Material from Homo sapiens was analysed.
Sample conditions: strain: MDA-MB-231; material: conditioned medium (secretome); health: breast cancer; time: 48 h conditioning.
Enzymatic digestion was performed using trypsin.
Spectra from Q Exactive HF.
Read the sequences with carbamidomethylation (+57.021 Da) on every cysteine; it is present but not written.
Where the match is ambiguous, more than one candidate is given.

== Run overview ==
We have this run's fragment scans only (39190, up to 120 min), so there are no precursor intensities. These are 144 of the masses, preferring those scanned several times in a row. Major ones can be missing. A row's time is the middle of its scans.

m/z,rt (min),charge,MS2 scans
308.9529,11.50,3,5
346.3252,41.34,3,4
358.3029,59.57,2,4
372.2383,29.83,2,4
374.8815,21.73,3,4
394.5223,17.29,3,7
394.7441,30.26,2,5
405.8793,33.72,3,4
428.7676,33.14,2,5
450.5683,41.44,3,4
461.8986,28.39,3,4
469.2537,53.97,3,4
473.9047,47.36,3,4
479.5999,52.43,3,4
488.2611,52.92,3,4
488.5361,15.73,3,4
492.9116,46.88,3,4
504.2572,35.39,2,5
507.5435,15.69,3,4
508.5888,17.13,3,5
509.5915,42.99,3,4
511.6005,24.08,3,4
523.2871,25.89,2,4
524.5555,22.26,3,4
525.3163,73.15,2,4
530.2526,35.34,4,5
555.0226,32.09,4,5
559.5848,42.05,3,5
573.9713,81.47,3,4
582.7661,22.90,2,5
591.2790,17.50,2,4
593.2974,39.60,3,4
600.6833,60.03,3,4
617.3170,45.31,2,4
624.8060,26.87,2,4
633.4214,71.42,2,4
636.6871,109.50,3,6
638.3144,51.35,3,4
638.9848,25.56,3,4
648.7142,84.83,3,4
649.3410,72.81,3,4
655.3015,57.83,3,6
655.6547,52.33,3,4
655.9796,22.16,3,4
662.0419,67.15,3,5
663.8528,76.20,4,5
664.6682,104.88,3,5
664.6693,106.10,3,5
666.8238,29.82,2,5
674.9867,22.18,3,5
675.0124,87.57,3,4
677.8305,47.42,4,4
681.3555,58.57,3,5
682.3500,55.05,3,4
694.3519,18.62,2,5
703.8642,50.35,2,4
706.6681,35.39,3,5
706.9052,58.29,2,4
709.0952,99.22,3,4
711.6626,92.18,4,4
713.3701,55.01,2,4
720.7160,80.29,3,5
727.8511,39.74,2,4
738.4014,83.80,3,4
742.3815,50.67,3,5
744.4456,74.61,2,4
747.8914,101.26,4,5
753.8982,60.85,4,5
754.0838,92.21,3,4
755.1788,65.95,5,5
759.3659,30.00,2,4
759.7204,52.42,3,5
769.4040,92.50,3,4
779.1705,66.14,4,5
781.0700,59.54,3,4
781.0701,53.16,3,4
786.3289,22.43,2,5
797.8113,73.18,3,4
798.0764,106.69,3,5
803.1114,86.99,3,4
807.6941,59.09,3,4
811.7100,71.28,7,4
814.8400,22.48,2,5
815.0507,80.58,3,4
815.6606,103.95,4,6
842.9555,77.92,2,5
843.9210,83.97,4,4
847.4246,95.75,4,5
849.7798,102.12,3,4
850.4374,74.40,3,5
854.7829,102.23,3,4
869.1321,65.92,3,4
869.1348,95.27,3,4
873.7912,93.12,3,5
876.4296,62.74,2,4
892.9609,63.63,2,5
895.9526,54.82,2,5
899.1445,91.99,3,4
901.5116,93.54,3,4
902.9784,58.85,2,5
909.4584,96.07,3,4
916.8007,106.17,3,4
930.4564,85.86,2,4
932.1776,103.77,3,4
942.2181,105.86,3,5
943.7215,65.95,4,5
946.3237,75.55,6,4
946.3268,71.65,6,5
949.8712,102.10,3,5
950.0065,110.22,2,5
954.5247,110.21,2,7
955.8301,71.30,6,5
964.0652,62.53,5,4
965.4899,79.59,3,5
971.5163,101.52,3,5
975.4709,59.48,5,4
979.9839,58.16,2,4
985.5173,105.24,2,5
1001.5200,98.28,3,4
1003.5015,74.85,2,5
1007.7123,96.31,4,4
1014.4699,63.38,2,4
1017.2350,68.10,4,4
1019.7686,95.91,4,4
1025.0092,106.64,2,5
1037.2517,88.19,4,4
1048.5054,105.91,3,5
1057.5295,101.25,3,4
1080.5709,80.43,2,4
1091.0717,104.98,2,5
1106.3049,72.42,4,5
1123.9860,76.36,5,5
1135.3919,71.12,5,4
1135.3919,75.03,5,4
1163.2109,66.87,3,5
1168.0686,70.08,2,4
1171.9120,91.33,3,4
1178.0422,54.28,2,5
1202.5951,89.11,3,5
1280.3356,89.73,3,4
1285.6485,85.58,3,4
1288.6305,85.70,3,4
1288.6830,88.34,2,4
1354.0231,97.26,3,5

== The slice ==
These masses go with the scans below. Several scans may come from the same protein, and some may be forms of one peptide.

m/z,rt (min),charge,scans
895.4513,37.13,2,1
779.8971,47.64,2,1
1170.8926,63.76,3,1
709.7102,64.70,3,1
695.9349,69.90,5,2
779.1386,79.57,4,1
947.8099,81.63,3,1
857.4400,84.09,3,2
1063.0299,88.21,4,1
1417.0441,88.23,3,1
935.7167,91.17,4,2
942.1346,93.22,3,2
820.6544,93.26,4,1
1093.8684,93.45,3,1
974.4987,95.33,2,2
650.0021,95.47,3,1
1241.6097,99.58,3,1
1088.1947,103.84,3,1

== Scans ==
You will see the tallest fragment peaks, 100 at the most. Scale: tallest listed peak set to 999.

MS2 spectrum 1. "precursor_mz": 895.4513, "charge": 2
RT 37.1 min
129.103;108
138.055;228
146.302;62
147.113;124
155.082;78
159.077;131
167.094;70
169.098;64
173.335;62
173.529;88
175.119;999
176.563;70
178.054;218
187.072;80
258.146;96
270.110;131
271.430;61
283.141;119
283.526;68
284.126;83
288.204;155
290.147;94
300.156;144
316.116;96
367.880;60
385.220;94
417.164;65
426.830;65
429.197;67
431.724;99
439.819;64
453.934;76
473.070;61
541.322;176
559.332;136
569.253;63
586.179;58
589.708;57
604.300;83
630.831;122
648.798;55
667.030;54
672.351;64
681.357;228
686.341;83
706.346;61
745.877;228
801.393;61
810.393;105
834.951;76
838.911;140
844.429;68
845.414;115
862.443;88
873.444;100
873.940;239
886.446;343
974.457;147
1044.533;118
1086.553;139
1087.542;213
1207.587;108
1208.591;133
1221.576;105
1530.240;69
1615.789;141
Leading candidate: IGEETGVIETSDRLDR [0.99]
From: Protocadherin Fat 1 (FAT1, Q14517)
Peak assignments: 159.08 [internal TG], 175.12 [y1], 187.07 [internal GE], 258.15 [internal TGV], 290.15 [y2], 300.16 [b3], 316.12 [internal GEE], 385.22 [y3-H2O], 417.16 [internal GEET], 429.20 [b4], 541.32 [y4-H2O], 559.33 [y4], 569.25 [b6-H2O], 630.83 [y11++], 672.35 [y12-H2O++], 681.36 [y12++], 686.34 [b7], 745.88 [y13++], 801.39 [y14-H2O++], 810.39 [y14++], 838.91 [y15++], 844.43 [y7-H2O], 845.41 [y7-NH3], 862.44 [y7], 886.45 [precursor-H2O++], 974.46 [y8-NH3], 1086.55 [y9-H2O], 1087.54 [y9-NH3], 1615.79 [b15]

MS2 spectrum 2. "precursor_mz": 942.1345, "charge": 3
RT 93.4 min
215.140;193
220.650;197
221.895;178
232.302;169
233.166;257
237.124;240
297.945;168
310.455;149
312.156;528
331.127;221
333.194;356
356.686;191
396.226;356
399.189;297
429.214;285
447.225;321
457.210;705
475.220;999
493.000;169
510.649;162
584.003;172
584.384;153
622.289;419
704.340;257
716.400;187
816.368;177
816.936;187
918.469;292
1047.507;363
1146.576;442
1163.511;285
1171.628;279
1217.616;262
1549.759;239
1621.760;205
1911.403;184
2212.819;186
Leading candidate: (-17.03)-QVTYFITGGDPLGQFAVETIQNEWK [0.90]
From: Protocadherin Fat 1 (FAT1, Q14517)
Peak assignments: 215.14 [internal IT], 312.16 [b3], 331.13 [internal TGGD], 333.19 [y2], 396.23 [internal PLGQ], 447.23 [a4], 457.21 [b4-H2O], 475.22 [b4], 622.29 [b5], 704.34 [y5], 918.47 [y7], 1047.51 [y8], 1146.58 [y9], 1217.62 [y10], 1549.76 [y13]

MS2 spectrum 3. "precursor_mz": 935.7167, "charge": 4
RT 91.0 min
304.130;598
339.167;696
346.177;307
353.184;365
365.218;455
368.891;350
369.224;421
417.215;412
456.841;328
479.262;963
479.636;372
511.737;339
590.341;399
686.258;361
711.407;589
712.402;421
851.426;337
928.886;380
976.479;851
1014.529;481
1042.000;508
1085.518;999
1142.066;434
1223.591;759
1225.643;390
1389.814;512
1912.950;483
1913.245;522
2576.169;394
Leading candidate: QINLELYASYVYLSMSYYFDRDDVALKNFAK [0.90]
From: Ferritin heavy chain (FTH1, P02794)
Peak assignments: 339.17 [b3-NH3], 365.22 [y3], 479.26 [y4], 711.41 [b6], 851.43 [y14++], 976.48 [y16++], 1014.53 [b9-H2O], 1042.00 [y17++], 1085.52 [y18++], 1142.07 [y19++], 1223.59 [y20++]

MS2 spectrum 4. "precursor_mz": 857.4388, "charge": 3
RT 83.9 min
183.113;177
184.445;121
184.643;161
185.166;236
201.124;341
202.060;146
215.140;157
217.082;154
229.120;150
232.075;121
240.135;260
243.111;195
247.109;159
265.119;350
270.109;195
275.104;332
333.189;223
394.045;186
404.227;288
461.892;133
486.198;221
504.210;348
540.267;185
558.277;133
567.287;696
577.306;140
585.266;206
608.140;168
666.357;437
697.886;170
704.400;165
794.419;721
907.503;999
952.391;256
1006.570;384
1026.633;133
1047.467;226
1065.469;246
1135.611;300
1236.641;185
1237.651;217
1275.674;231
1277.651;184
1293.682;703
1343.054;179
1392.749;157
Leading candidate: EYGATVSEDILVGTEVLQVYAASR [0.99]
From: Protocadherin Fat 1 (FAT1, Q14517)
Peak assignments: 183.11 [internal TV-H2O], 201.12 [internal TV], 217.08 [internal SE], 229.12 [internal DI], 265.12 [a2], 275.10 [b2-H2O], 333.19 [y3], 404.23 [y4], 504.21 [b5-H2O], 567.29 [y5], 666.36 [y6], 794.42 [y7], 907.50 [y8], 952.39 [b9], 1006.57 [y9], 1047.47 [b10-H2O], 1065.47 [b10], 1135.61 [y10], 1275.67 [y12-H2O], 1293.68 [y12], 1392.75 [y13]

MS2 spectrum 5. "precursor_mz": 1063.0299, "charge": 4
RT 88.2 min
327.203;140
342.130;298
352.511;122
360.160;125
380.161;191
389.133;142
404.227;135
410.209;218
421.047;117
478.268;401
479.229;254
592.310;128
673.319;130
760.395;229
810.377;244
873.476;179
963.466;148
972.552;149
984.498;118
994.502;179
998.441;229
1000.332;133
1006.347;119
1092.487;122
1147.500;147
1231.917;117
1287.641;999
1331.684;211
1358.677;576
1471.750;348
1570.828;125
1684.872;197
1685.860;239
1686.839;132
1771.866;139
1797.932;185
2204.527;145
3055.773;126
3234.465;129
Leading candidate: VFYSITDGDPFSQFTIN(+0.98)FNTGVINVIAPLDFEAHPAYK [0.15]; alternatively VFYSITDGDPFSQFTINFN(+0.98)TGVINVIAPLDFEAHPAYK [0.15]; alternatively VFYSITDGDPFSQFTINFNTGVINVIAPLDFEAHPAYK selected as M+1 [0.10]; alternatively VFYSITDGDPFSQFTINFNTGVIN(+0.98)VIAPLDFEAHPAYK [0.10]
The extra dalton could be deamidation or an isotope peak.
From: Protocadherin Fat 1 (FAT1, Q14517), if the peptide is right
Peak assignments, taking the likeliest candidate: 327.20 [internal VIN], 389.13 [internal TDGD], 410.21 [b3], 478.27 [y4], 479.23 [b4-H2O], 592.31 [b5-H2O], 673.32 [internal PLDFEA], 998.44 [b9], 1287.64 [y11], 1358.68 [y12], 1471.75 [y13], 1570.83 [y14], 1684.87 [y15]

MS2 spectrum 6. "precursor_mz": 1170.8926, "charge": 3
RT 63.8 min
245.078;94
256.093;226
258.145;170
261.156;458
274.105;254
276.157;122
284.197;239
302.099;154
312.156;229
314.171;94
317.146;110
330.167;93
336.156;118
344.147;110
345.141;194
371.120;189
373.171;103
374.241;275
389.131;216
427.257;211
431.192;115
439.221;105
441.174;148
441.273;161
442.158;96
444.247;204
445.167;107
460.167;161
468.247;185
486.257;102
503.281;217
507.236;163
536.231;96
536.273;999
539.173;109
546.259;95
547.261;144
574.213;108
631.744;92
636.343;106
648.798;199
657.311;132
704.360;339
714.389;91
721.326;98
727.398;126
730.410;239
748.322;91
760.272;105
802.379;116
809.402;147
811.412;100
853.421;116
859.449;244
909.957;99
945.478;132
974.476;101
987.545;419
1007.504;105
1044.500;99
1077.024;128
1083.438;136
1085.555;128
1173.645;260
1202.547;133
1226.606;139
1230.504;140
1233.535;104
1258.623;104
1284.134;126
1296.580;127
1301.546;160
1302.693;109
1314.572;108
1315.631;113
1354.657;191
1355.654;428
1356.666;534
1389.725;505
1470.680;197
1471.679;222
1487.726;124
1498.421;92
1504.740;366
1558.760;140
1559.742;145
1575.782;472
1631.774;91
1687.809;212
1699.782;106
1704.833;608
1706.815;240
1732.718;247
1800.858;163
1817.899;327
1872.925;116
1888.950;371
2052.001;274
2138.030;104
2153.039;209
Leading candidate: VLASDADEGSNADITYAIEADSESVKENLEINK [0.99]
From: Protocadherin Fat 1 (FAT1, Q14517)
Peak assignments: 256.09 [internal ASD-H2O], 261.16 [y2], 274.11 [internal ASD], 284.20 [b3], 302.10 [internal DAD], 312.16 [internal DIT-H2O], 314.17 [internal AIE], 330.17 [internal DIT], 336.16 [internal TYA], 345.14 [internal ASDA], 374.24 [y3], 389.13 [internal SDAD], 444.25 [internal ESVK], 468.25 [b5-H2O], 486.26 [b5], 503.28 [y4], 730.41 [y6], 859.45 [y7], 987.55 [y8], 1077.02 [y19++], 1173.65 [y10], 1226.61 [y22++], 1302.69 [y11], 1355.65 [y25++], 1389.73 [y12], 1487.73 [y13-NH3], 1504.74 [y13], 1558.76 [y14-NH3], 1575.78 [y14], 1687.81 [y15-NH3], 1704.83 [y15], 1800.86 [y16-NH3], 1817.90 [y16], 1888.95 [y17], 2052.00 [y18], 2153.04 [y19]
Likely interfering peptide: LVVDLTDIDPDVAYSSVPYEK (2+), giving 276.16 [y2], 427.26 [b4], 439.22 [y3], 536.27 [y4], 809.40 [y7], 1354.66 [y12]

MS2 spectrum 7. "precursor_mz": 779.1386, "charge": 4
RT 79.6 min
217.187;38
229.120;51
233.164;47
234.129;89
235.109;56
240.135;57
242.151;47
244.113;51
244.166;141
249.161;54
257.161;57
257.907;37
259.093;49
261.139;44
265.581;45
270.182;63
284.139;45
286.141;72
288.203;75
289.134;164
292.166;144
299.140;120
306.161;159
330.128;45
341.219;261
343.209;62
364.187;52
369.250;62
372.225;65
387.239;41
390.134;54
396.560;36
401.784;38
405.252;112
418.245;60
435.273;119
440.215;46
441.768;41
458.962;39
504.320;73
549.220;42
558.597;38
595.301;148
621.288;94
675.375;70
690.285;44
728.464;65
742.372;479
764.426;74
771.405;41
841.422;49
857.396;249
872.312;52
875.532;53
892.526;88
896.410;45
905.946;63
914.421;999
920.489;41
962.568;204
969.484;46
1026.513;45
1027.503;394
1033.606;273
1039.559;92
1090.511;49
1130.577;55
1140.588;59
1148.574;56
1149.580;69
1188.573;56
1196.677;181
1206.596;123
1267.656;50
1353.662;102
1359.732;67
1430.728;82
Leading candidate: YKIVSGDSENLFKAEEYILGDFCFLR [0.99]
From: Protocadherin Fat 1 (FAT1, Q14517)
Peak assignments: 259.09 [internal EE], 286.14 [internal LGD], 288.20 [y2], 292.17 [b2], 330.13 [internal AEE], 387.24 [b3-H2O], 405.25 [b3], 418.25 [y3-NH3], 435.27 [y3], 504.32 [b4], 595.30 [y4], 742.37 [y5], 841.42 [b15++], 857.40 [y6], 896.41 [y7-H2O], 905.95 [b16++], 914.42 [y7], 1027.50 [y8], 1140.59 [y9], 1206.60 [b11], 1353.66 [b12]

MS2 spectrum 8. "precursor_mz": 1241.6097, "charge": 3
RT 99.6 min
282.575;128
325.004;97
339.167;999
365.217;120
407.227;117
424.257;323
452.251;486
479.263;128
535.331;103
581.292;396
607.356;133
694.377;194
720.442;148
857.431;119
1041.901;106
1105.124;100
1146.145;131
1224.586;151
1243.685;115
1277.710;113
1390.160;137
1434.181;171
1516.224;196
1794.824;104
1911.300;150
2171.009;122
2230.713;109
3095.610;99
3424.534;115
Against scan 3, the neutral mass is about 17.03 Da lighter. Shared peaks include scan 3's y3 and y4. Moved by the same mass: that scan's b6 to 694.38.
Leading candidate: (-17.03)-QINLELYASYVYLSMSYYFDRDDVALKNFAK [0.90]
From: Ferritin heavy chain (FTH1, P02794)
Peak assignments: 339.17 [b3], 365.22 [y3], 424.26 [a4], 452.25 [b4], 479.26 [y4], 581.29 [b5], 607.36 [y5], 694.38 [b6], 720.44 [y6], 857.43 [b7]

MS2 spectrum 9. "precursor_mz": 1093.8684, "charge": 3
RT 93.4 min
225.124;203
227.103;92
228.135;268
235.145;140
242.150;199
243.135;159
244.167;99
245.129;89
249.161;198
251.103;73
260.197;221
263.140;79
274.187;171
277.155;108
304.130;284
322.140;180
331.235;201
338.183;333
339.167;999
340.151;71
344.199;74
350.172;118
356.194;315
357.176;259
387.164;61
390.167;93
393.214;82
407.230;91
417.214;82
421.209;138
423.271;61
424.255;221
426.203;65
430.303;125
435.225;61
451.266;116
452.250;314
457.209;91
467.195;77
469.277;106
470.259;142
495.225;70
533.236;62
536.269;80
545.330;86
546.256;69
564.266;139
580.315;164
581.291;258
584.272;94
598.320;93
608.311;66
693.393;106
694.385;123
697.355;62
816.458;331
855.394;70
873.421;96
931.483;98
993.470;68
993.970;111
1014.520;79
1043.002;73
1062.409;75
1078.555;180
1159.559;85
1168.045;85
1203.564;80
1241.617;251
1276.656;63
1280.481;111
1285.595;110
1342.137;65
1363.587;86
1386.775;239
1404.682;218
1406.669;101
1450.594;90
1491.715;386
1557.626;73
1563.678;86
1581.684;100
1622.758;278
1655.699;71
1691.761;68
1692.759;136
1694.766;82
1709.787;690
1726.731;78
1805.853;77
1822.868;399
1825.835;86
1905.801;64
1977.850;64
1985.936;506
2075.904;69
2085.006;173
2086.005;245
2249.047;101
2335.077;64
Leading candidate: QINLELYASYVYLSMSYYFDRDDVALK [0.99]
From: Ferritin heavy chain (FTH1, P02794)
Peak assignments: 225.12 [b2-NH3], 228.14 [internal IN], 235.15 [internal YV-CO], 242.15 [b2], 243.14 [internal LE], 249.16 [internal LY-CO], 251.10 [internal SY], 260.20 [y2], 263.14 [internal YV], 277.16 [internal LY], 304.13 [internal YAS-H2O], 322.14 [internal YAS], 331.24 [y3], 338.18 [b3-H2O], 339.17 [b3-NH3], 350.17 [internal SYV], 356.19 [b3], 357.18 [internal NLE], 387.16 [internal DRD], 421.21 [internal ASYV], 426.20 [internal YVY], 430.30 [y4], 435.23 [internal LYAS], 451.27 [b4-H2O], 452.25 [b4-NH3], 469.28 [b4], 470.26 [internal INLE], 495.23 [internal YLSM], 545.33 [y5], 580.32 [b5-H2O], 581.29 [b5-NH3], 598.32 [b5], 693.39 [b6-H2O], 694.39 [b6-NH3], 816.46 [y7], 855.39 [y14++], 931.48 [y8], 993.47 [y16++], 993.97 [y16++ iso1], 1014.52 [b9-H2O], 1043.00 [y17++], 1078.56 [y9], 1168.05 [y19++], 1203.56 [y20++], 1241.62 [y10], 1276.66 [b11-H2O], 1404.68 [y11], 1491.72 [y12], 1622.76 [y13], 1691.76 [y14-H2O], 1692.76 [y14-NH3], 1709.79 [y14], 1805.85 [y15-NH3], 1822.87 [y15], 1985.94 [y16], 2085.01 [y17], 2086.01 [y17 iso1]

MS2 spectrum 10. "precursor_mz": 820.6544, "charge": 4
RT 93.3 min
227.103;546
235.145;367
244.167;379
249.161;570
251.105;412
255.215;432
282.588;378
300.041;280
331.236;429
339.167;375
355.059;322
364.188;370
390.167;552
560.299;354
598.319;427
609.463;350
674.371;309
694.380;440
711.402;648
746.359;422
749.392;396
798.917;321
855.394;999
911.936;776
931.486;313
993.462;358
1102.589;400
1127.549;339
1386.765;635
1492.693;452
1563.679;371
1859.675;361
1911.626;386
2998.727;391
The same neutral mass as scan 9, at another charge and at about the same time. Recurring here: that scan's b5, y3, y8, y14++ and y16++.
Leading candidate: QINLELYASYVYLSMSYYFDRDDVALK [0.90]
From: Ferritin heavy chain (FTH1, P02794)
Peak assignments: 331.24 [y3], 339.17 [b3-NH3], 364.19 [internal YLS], 598.32 [b5], 694.38 [b6-NH3], 711.40 [b6], 746.36 [y12++], 855.39 [y14++], 911.94 [y15++], 931.49 [y8], 993.46 [y16++]

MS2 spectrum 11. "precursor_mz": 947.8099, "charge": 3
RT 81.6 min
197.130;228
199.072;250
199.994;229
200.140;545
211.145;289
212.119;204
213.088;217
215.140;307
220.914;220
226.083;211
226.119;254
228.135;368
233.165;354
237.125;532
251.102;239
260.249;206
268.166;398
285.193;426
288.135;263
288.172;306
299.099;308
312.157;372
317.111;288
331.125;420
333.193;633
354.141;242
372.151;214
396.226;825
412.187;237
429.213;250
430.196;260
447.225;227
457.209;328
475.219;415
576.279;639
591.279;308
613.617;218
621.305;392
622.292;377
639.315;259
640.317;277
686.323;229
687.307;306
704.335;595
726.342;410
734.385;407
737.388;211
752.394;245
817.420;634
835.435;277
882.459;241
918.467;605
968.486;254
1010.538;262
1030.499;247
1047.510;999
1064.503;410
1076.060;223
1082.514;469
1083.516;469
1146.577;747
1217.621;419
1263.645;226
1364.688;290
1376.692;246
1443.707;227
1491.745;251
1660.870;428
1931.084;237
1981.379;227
Against scan 2, the neutral mass is about 17.03 Da heavier. Shared peaks include scan 2's y2, y5, y7, y8, y9 and y10. Moved by the same mass: scan 2's b5 to 639.32.
Leading candidate: QVTYFITGGDPLGQFAVETIQNEWK [0.99]
From: Protocadherin Fat 1 (FAT1, Q14517)
Peak assignments: 197.13 [internal IT-H2O], 200.14 [a2], 211.15 [internal PL], 213.09 [internal DP], 215.14 [internal IT], 228.14 [b2], 268.17 [internal PLG], 312.16 [b3-NH3], 331.13 [internal TGGD], 333.19 [y2], 354.14 [internal QNE-H2O], 372.15 [internal QNE], 396.23 [internal PLGQ], 412.19 [internal TYF], 447.23 [internal FAVE], 475.22 [b4-NH3], 576.28 [y4], 621.31 [b5-H2O], 622.29 [b5-NH3], 639.32 [b5], 686.32 [y5-H2O], 687.31 [y5-NH3], 704.34 [y5], 734.39 [b6-H2O], 752.39 [b6], 817.42 [y6], 835.44 [b7-H2O], 918.47 [y7], 1030.50 [y8-NH3], 1047.51 [y8], 1064.50 [b10-H2O], 1082.51 [b10], 1083.52 [b10 iso1], 1146.58 [y9], 1217.62 [y10], 1364.69 [y11]

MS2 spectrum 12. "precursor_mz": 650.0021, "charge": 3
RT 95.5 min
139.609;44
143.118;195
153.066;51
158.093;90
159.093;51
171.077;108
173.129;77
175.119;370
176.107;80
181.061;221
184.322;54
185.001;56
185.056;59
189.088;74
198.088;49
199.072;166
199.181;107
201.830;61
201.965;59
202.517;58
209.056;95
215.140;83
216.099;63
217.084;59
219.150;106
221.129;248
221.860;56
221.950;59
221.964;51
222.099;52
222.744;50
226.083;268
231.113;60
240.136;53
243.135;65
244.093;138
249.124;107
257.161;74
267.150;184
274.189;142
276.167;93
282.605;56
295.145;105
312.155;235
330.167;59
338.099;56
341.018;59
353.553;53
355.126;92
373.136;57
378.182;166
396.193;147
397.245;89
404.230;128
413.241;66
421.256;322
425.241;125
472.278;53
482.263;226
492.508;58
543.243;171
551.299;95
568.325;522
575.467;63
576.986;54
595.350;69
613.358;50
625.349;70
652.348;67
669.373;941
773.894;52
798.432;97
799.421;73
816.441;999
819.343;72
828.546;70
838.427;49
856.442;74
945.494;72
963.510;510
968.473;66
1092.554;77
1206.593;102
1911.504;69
Leading candidate: ESLIGLENEFFTFFVR [0.99]
From: Protocadherin Fat 1 (FAT1, Q14517)
Peak assignments: 158.09 [y1-NH3], 175.12 [y1], 189.09 [a2], 199.07 [b2-H2O], 215.14 [internal LE-CO], 216.10 [internal EN-CO], 217.08 [b2], 221.13 [internal FT-CO], 226.08 [internal EN-H2O], 231.11 [internal FT-H2O], 243.14 [internal LE], 244.09 [internal EN], 249.12 [internal FT], 257.16 [y2-NH3], 267.15 [internal FF-CO], 274.19 [y2], 295.15 [internal FF], 312.16 [b3-H2O], 330.17 [b3], 355.13 [internal ENE-H2O], 373.14 [internal ENE], 378.18 [internal FFT-H2O], 396.19 [internal FFT], 404.23 [y3-NH3], 413.24 [internal IGLE], 421.26 [y3], 425.24 [b4-H2O], 482.26 [y7++], 551.30 [y4-NH3], 568.33 [y4], 595.35 [b6-H2O], 613.36 [b6], 652.35 [y5-NH3], 669.37 [y5], 798.43 [y6-H2O], 799.42 [y6-NH3], 816.44 [y6], 838.43 [b8-H2O], 856.44 [b8], 945.49 [y7-H2O], 963.51 [y7], 1092.55 [y8], 1206.59 [y9]

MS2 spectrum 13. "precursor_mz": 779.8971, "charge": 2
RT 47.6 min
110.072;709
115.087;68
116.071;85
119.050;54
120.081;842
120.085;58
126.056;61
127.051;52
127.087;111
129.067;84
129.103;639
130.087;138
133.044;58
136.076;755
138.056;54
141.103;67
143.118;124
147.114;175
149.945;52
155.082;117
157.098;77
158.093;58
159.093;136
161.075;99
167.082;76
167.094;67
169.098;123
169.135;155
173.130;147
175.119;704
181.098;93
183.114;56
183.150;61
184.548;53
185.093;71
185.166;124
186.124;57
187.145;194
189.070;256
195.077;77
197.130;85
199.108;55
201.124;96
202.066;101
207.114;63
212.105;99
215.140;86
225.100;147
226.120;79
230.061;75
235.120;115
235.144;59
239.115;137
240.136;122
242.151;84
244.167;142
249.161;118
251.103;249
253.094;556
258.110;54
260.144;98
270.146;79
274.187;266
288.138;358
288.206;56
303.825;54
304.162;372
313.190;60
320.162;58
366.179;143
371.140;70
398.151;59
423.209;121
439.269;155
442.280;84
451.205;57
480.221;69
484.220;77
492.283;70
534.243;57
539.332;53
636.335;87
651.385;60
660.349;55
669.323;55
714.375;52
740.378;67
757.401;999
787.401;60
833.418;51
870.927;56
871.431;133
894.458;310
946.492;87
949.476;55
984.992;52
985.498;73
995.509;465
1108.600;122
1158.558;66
Leading candidate: MGVYITHPAWEVR [0.99]
From: Protocadherin Fat 1 (FAT1, Q14517)
Peak assignments: 110.07 [imm. H], 136.08 [imm. Y], 158.09 [y1-NH3], 159.09 [imm. W], 161.08 [a2], 175.12 [y1], 189.07 [b2], 260.14 [a3], 274.19 [y2], 288.14 [b3], 320.16 [internal GVY], 423.21 [a4], 451.21 [b4], 484.22 [internal PAWE], 636.34 [y10++], 660.35 [y5], 714.38 [y12++], 740.38 [y6-NH3], 757.40 [y6], 894.46 [y7], 995.51 [y8], 1108.60 [y9]

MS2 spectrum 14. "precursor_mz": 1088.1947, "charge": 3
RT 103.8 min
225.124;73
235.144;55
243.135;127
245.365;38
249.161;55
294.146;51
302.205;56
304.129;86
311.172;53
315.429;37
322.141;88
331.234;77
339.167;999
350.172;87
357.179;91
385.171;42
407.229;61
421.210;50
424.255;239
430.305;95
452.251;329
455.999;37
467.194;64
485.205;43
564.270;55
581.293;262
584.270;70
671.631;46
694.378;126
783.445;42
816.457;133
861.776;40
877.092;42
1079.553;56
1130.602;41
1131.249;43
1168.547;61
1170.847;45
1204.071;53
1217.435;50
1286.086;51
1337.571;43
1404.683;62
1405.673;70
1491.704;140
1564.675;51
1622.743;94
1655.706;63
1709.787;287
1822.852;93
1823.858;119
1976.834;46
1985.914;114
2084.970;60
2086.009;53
Relative to scan 9, the neutral mass is about 17.02 Da lighter. Shared peaks include that scan's y4, y7, y11, y12, y13, y14, y15 and y16. Moved by the same mass: that scan's b2 to 225.12, b3 to 339.17, b4 to 452.25, b5 to 581.29.
Leading candidate: (-17.03)-QINLELYASYVYLSMSYYFDRDDVALK [0.99]
From: Ferritin heavy chain (FTH1, P02794)
Peak assignments: 225.12 [b2], 243.14 [internal LE], 311.17 [a3], 322.14 [b3-NH3], 331.23 [y3], 339.17 [b3], 350.17 [internal SYV], 357.18 [internal NLE], 421.21 [internal ASYV], 424.26 [a4], 430.31 [y4], 452.25 [b4], 485.21 [internal YASY], 564.27 [b5-NH3], 581.29 [b5], 694.38 [b6], 816.46 [y7], 1404.68 [y11], 1491.70 [y12], 1622.74 [y13], 1709.79 [y14], 1822.85 [y15], 1823.86 [y15 iso1], 1985.91 [y16]

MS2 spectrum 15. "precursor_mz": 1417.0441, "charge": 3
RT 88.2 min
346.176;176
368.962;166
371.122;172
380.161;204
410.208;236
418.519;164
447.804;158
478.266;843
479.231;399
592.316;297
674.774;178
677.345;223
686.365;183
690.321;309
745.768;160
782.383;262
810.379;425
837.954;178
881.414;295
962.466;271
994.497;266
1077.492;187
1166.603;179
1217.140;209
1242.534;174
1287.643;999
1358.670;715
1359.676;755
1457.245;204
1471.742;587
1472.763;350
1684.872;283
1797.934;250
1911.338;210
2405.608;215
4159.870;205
Leading candidate: VFYSITDGDPFSQFTINFNTGVINVIAPLDFEAHPAYK selected as M+1 [0.80]
From: Protocadherin Fat 1 (FAT1, Q14517), if the peptide is right
Peak assignments: 410.21 [b3], 478.27 [y4], 479.23 [b4-H2O], 592.32 [b5-H2O], 686.37 [y6], 962.47 [y8], 1077.49 [y9], 1287.64 [y11], 1358.67 [y12], 1359.68 [y12 iso1], 1471.74 [y13], 1684.87 [y15], 1797.93 [y16]

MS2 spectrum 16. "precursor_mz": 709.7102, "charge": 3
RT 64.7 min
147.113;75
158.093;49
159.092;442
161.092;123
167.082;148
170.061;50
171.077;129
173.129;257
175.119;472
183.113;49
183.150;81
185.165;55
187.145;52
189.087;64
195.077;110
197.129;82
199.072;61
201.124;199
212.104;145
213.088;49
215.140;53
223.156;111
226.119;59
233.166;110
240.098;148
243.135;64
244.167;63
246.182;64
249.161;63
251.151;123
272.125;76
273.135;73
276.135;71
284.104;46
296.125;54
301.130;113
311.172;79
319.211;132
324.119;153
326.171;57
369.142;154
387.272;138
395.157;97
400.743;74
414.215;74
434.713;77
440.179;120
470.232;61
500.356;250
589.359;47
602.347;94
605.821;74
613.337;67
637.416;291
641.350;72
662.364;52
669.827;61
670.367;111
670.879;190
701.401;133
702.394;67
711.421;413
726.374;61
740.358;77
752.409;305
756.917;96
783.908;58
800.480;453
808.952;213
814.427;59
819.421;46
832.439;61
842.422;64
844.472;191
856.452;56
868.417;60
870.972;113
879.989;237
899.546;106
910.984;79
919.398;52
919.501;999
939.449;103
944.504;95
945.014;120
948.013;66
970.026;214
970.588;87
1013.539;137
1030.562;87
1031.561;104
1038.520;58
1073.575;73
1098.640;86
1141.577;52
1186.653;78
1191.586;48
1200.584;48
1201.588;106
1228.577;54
Leading candidate: TSTPLDREEQAVYHLLVR [0.90]
From: Protocadherin Fat 1 (FAT1, Q14517)
Peak assignments: 158.09 [y1-NH3], 161.09 [a2], 171.08 [b2-H2O], 175.12 [y1], 189.09 [b2], 272.13 [b3-H2O], 319.21 [y5++], 326.17 [internal PLD], 387.27 [y3], 400.74 [y6++], 414.22 [internal YHL], 500.36 [y4], 613.34 [y15+++], 637.42 [y5], 740.36 [internal PLDREE], 756.92 [y12++], 800.48 [y6], 814.43 [y13++], 870.97 [y14++], 899.55 [y7], 910.98 [y15-NH3++], 919.50 [y15++], 970.03 [y16++], 970.59 [y8], 1013.54 [y17++], 1098.64 [y9], 1200.58 [a11], 1228.58 [b11]

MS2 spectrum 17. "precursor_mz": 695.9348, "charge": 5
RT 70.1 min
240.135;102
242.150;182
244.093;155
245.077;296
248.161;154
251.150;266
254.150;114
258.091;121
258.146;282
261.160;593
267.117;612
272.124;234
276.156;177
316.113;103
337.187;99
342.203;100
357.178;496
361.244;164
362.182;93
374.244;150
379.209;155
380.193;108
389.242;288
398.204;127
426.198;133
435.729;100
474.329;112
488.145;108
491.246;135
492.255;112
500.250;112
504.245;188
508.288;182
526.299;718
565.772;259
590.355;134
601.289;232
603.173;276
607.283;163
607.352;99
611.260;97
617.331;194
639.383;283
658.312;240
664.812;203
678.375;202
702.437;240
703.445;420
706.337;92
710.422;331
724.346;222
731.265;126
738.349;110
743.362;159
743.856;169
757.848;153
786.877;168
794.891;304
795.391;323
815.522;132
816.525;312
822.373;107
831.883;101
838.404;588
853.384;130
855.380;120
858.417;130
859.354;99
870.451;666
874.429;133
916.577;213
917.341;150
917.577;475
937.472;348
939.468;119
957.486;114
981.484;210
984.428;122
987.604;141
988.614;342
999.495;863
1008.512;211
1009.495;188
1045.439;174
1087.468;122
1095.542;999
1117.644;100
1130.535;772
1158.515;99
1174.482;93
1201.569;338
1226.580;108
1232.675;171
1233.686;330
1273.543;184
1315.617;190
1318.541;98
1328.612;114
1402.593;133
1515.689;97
Leading candidate: IFLQDIKKPDCDDWESGLNAMECALHLEK [0.99]
From: Ferritin heavy chain (FTH1, P02794)
Peak assignments: 258.15 [y2-H2O], 261.16 [b2], 276.16 [y2], 357.18 [internal LQD], 362.18 [internal HLE-H2O], 374.24 [b3], 380.19 [internal HLE], 389.24 [y3], 435.73 [y7++], 488.15 [internal PDCD], 491.25 [y8-H2O++], 500.25 [y8++], 504.25 [internal FLQD], 508.29 [y4-H2O], 526.30 [y4], 565.77 [y9++], 601.29 [y10++], 603.17 [internal PDCDD], 617.33 [b5], 639.38 [y5], 658.31 [y11++], 706.34 [y12-NH3++], 710.42 [y6], 743.36 [y13++], 786.88 [y14++], 794.89 [b13++], 795.39 [b13++ iso1], 870.45 [y7], 981.48 [y8-H2O], 999.50 [y8], 1130.54 [y9], 1201.57 [y10], 1315.62 [y11]
Likely interfering peptide: GVDEATIIDILTK (2+), giving 248.16 [y2], 272.12 [b3], 361.24 [y3], 474.33 [y4], 702.44 [y6], 815.52 [y7], 916.58 [y8], 987.60 [y9]

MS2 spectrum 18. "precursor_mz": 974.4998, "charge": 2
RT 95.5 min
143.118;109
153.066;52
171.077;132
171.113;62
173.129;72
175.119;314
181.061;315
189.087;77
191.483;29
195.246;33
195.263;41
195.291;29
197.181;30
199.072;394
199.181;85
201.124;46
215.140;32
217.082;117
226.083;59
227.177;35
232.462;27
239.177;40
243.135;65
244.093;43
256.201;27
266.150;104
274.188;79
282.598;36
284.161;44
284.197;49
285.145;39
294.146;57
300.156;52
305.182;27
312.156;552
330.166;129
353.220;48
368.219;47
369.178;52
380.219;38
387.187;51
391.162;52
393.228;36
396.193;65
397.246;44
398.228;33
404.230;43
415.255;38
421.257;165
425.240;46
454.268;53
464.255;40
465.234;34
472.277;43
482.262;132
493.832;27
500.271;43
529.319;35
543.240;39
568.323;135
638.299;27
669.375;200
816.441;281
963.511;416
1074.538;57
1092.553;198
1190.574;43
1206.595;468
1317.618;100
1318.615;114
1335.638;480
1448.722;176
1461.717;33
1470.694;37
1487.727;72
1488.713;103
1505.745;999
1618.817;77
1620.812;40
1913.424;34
Same neutral mass as scan 12, in a different charge state and at about the same time. Recurring here: scan 12's y2, y3, y4, y5, y6, y7, y8 and y9.
Leading candidate: ESLIGLENEFFTFFVR [0.99]
From: Protocadherin Fat 1 (FAT1, Q14517)
Peak assignments: 143.12 [internal IG-CO], 171.11 [internal IG], 173.13 [internal SL-CO], 175.12 [y1], 189.09 [a2], 199.07 [b2-H2O], 199.18 [internal LI-CO], 201.12 [internal SL], 215.14 [internal LE-CO], 217.08 [b2], 226.08 [internal EN-H2O], 227.18 [internal LI], 243.14 [internal LE], 244.09 [internal EN], 274.19 [y2], 284.20 [internal LIG], 300.16 [internal GLE], 312.16 [b3-H2O], 330.17 [b3], 391.16 [internal NEF], 396.19 [internal FFT], 404.23 [y3-NH3], 421.26 [y3], 425.24 [b4-H2O], 472.28 [a5], 482.26 [b5-H2O], 500.27 [b5], 568.32 [y4], 669.38 [y5], 816.44 [y6], 963.51 [y7], 1074.54 [y8-H2O], 1092.55 [y8], 1206.60 [y9], 1317.62 [y10-H2O], 1318.62 [y10-NH3], 1335.64 [y10], 1448.72 [y11], 1487.73 [y12-H2O], 1488.71 [y12-NH3], 1505.75 [y12], 1618.82 [y13]

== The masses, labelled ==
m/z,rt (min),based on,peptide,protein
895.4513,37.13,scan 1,IGEETGVIETSDRLDR,FAT1
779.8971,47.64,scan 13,MGVYITHPAWEVR,FAT1
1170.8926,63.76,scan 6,VLASDADEGSNADITYAIEADSESVKENLEINK,FAT1
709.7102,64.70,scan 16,TSTPLDREEQAVYHLLVR,FAT1
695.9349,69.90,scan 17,IFLQDIKKPDCDDWESGLNAMECALHLEK,FTH1
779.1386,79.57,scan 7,YKIVSGDSENLFKAEEYILGDFCFLR,FAT1
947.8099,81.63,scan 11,QVTYFITGGDPLGQFAVETIQNEWK,FAT1
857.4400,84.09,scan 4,EYGATVSEDILVGTEVLQVYAASR,FAT1
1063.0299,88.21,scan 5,VFYSITDGDPFSQFTIN(+0.98)FNTGVINVIAPLDFEAHPAYK (only a guess),"FAT1, if the peptide is right"
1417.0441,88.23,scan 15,VFYSITDGDPFSQFTINFNTGVINVIAPLDFEAHPAYK selected as M+1 (uncertain),"FAT1, if the peptide is right"
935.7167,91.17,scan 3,QINLELYASYVYLSMSYYFDRDDVALKNFAK,FTH1
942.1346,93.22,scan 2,(-17.03)-QVTYFITGGDPLGQFAVETIQNEWK,FAT1
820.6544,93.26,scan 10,QINLELYASYVYLSMSYYFDRDDVALK,FTH1
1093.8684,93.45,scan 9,QINLELYASYVYLSMSYYFDRDDVALK,FTH1
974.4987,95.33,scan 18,ESLIGLENEFFTFFVR,FAT1
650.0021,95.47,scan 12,ESLIGLENEFFTFFVR,FAT1
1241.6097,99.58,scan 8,(-17.03)-QINLELYASYVYLSMSYYFDRDDVALKNFAK,FTH1
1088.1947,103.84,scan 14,(-17.03)-QINLELYASYVYLSMSYYFDRDDVALK,FTH1

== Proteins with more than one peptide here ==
- Scans 1, 2, 4, 6, 7, 11, 12, 13, 16 and 18: 8 peptides of Protocadherin Fat 1 (FAT1, Q14517). These scans cover residues 59-97, 1084-1099, 2618-2650, 2659-2674, 2953-2977, 3081-3098 and 3234-3257 of its 4588 residues. Scans 5 and 15 may belong here too.
- Scans 3, 8, 9, 10, 14 and 17: 3 peptides of Ferritin heavy chain (FTH1, P02794). These scans cover residues 24-54 and 81-109 of its 183 residues.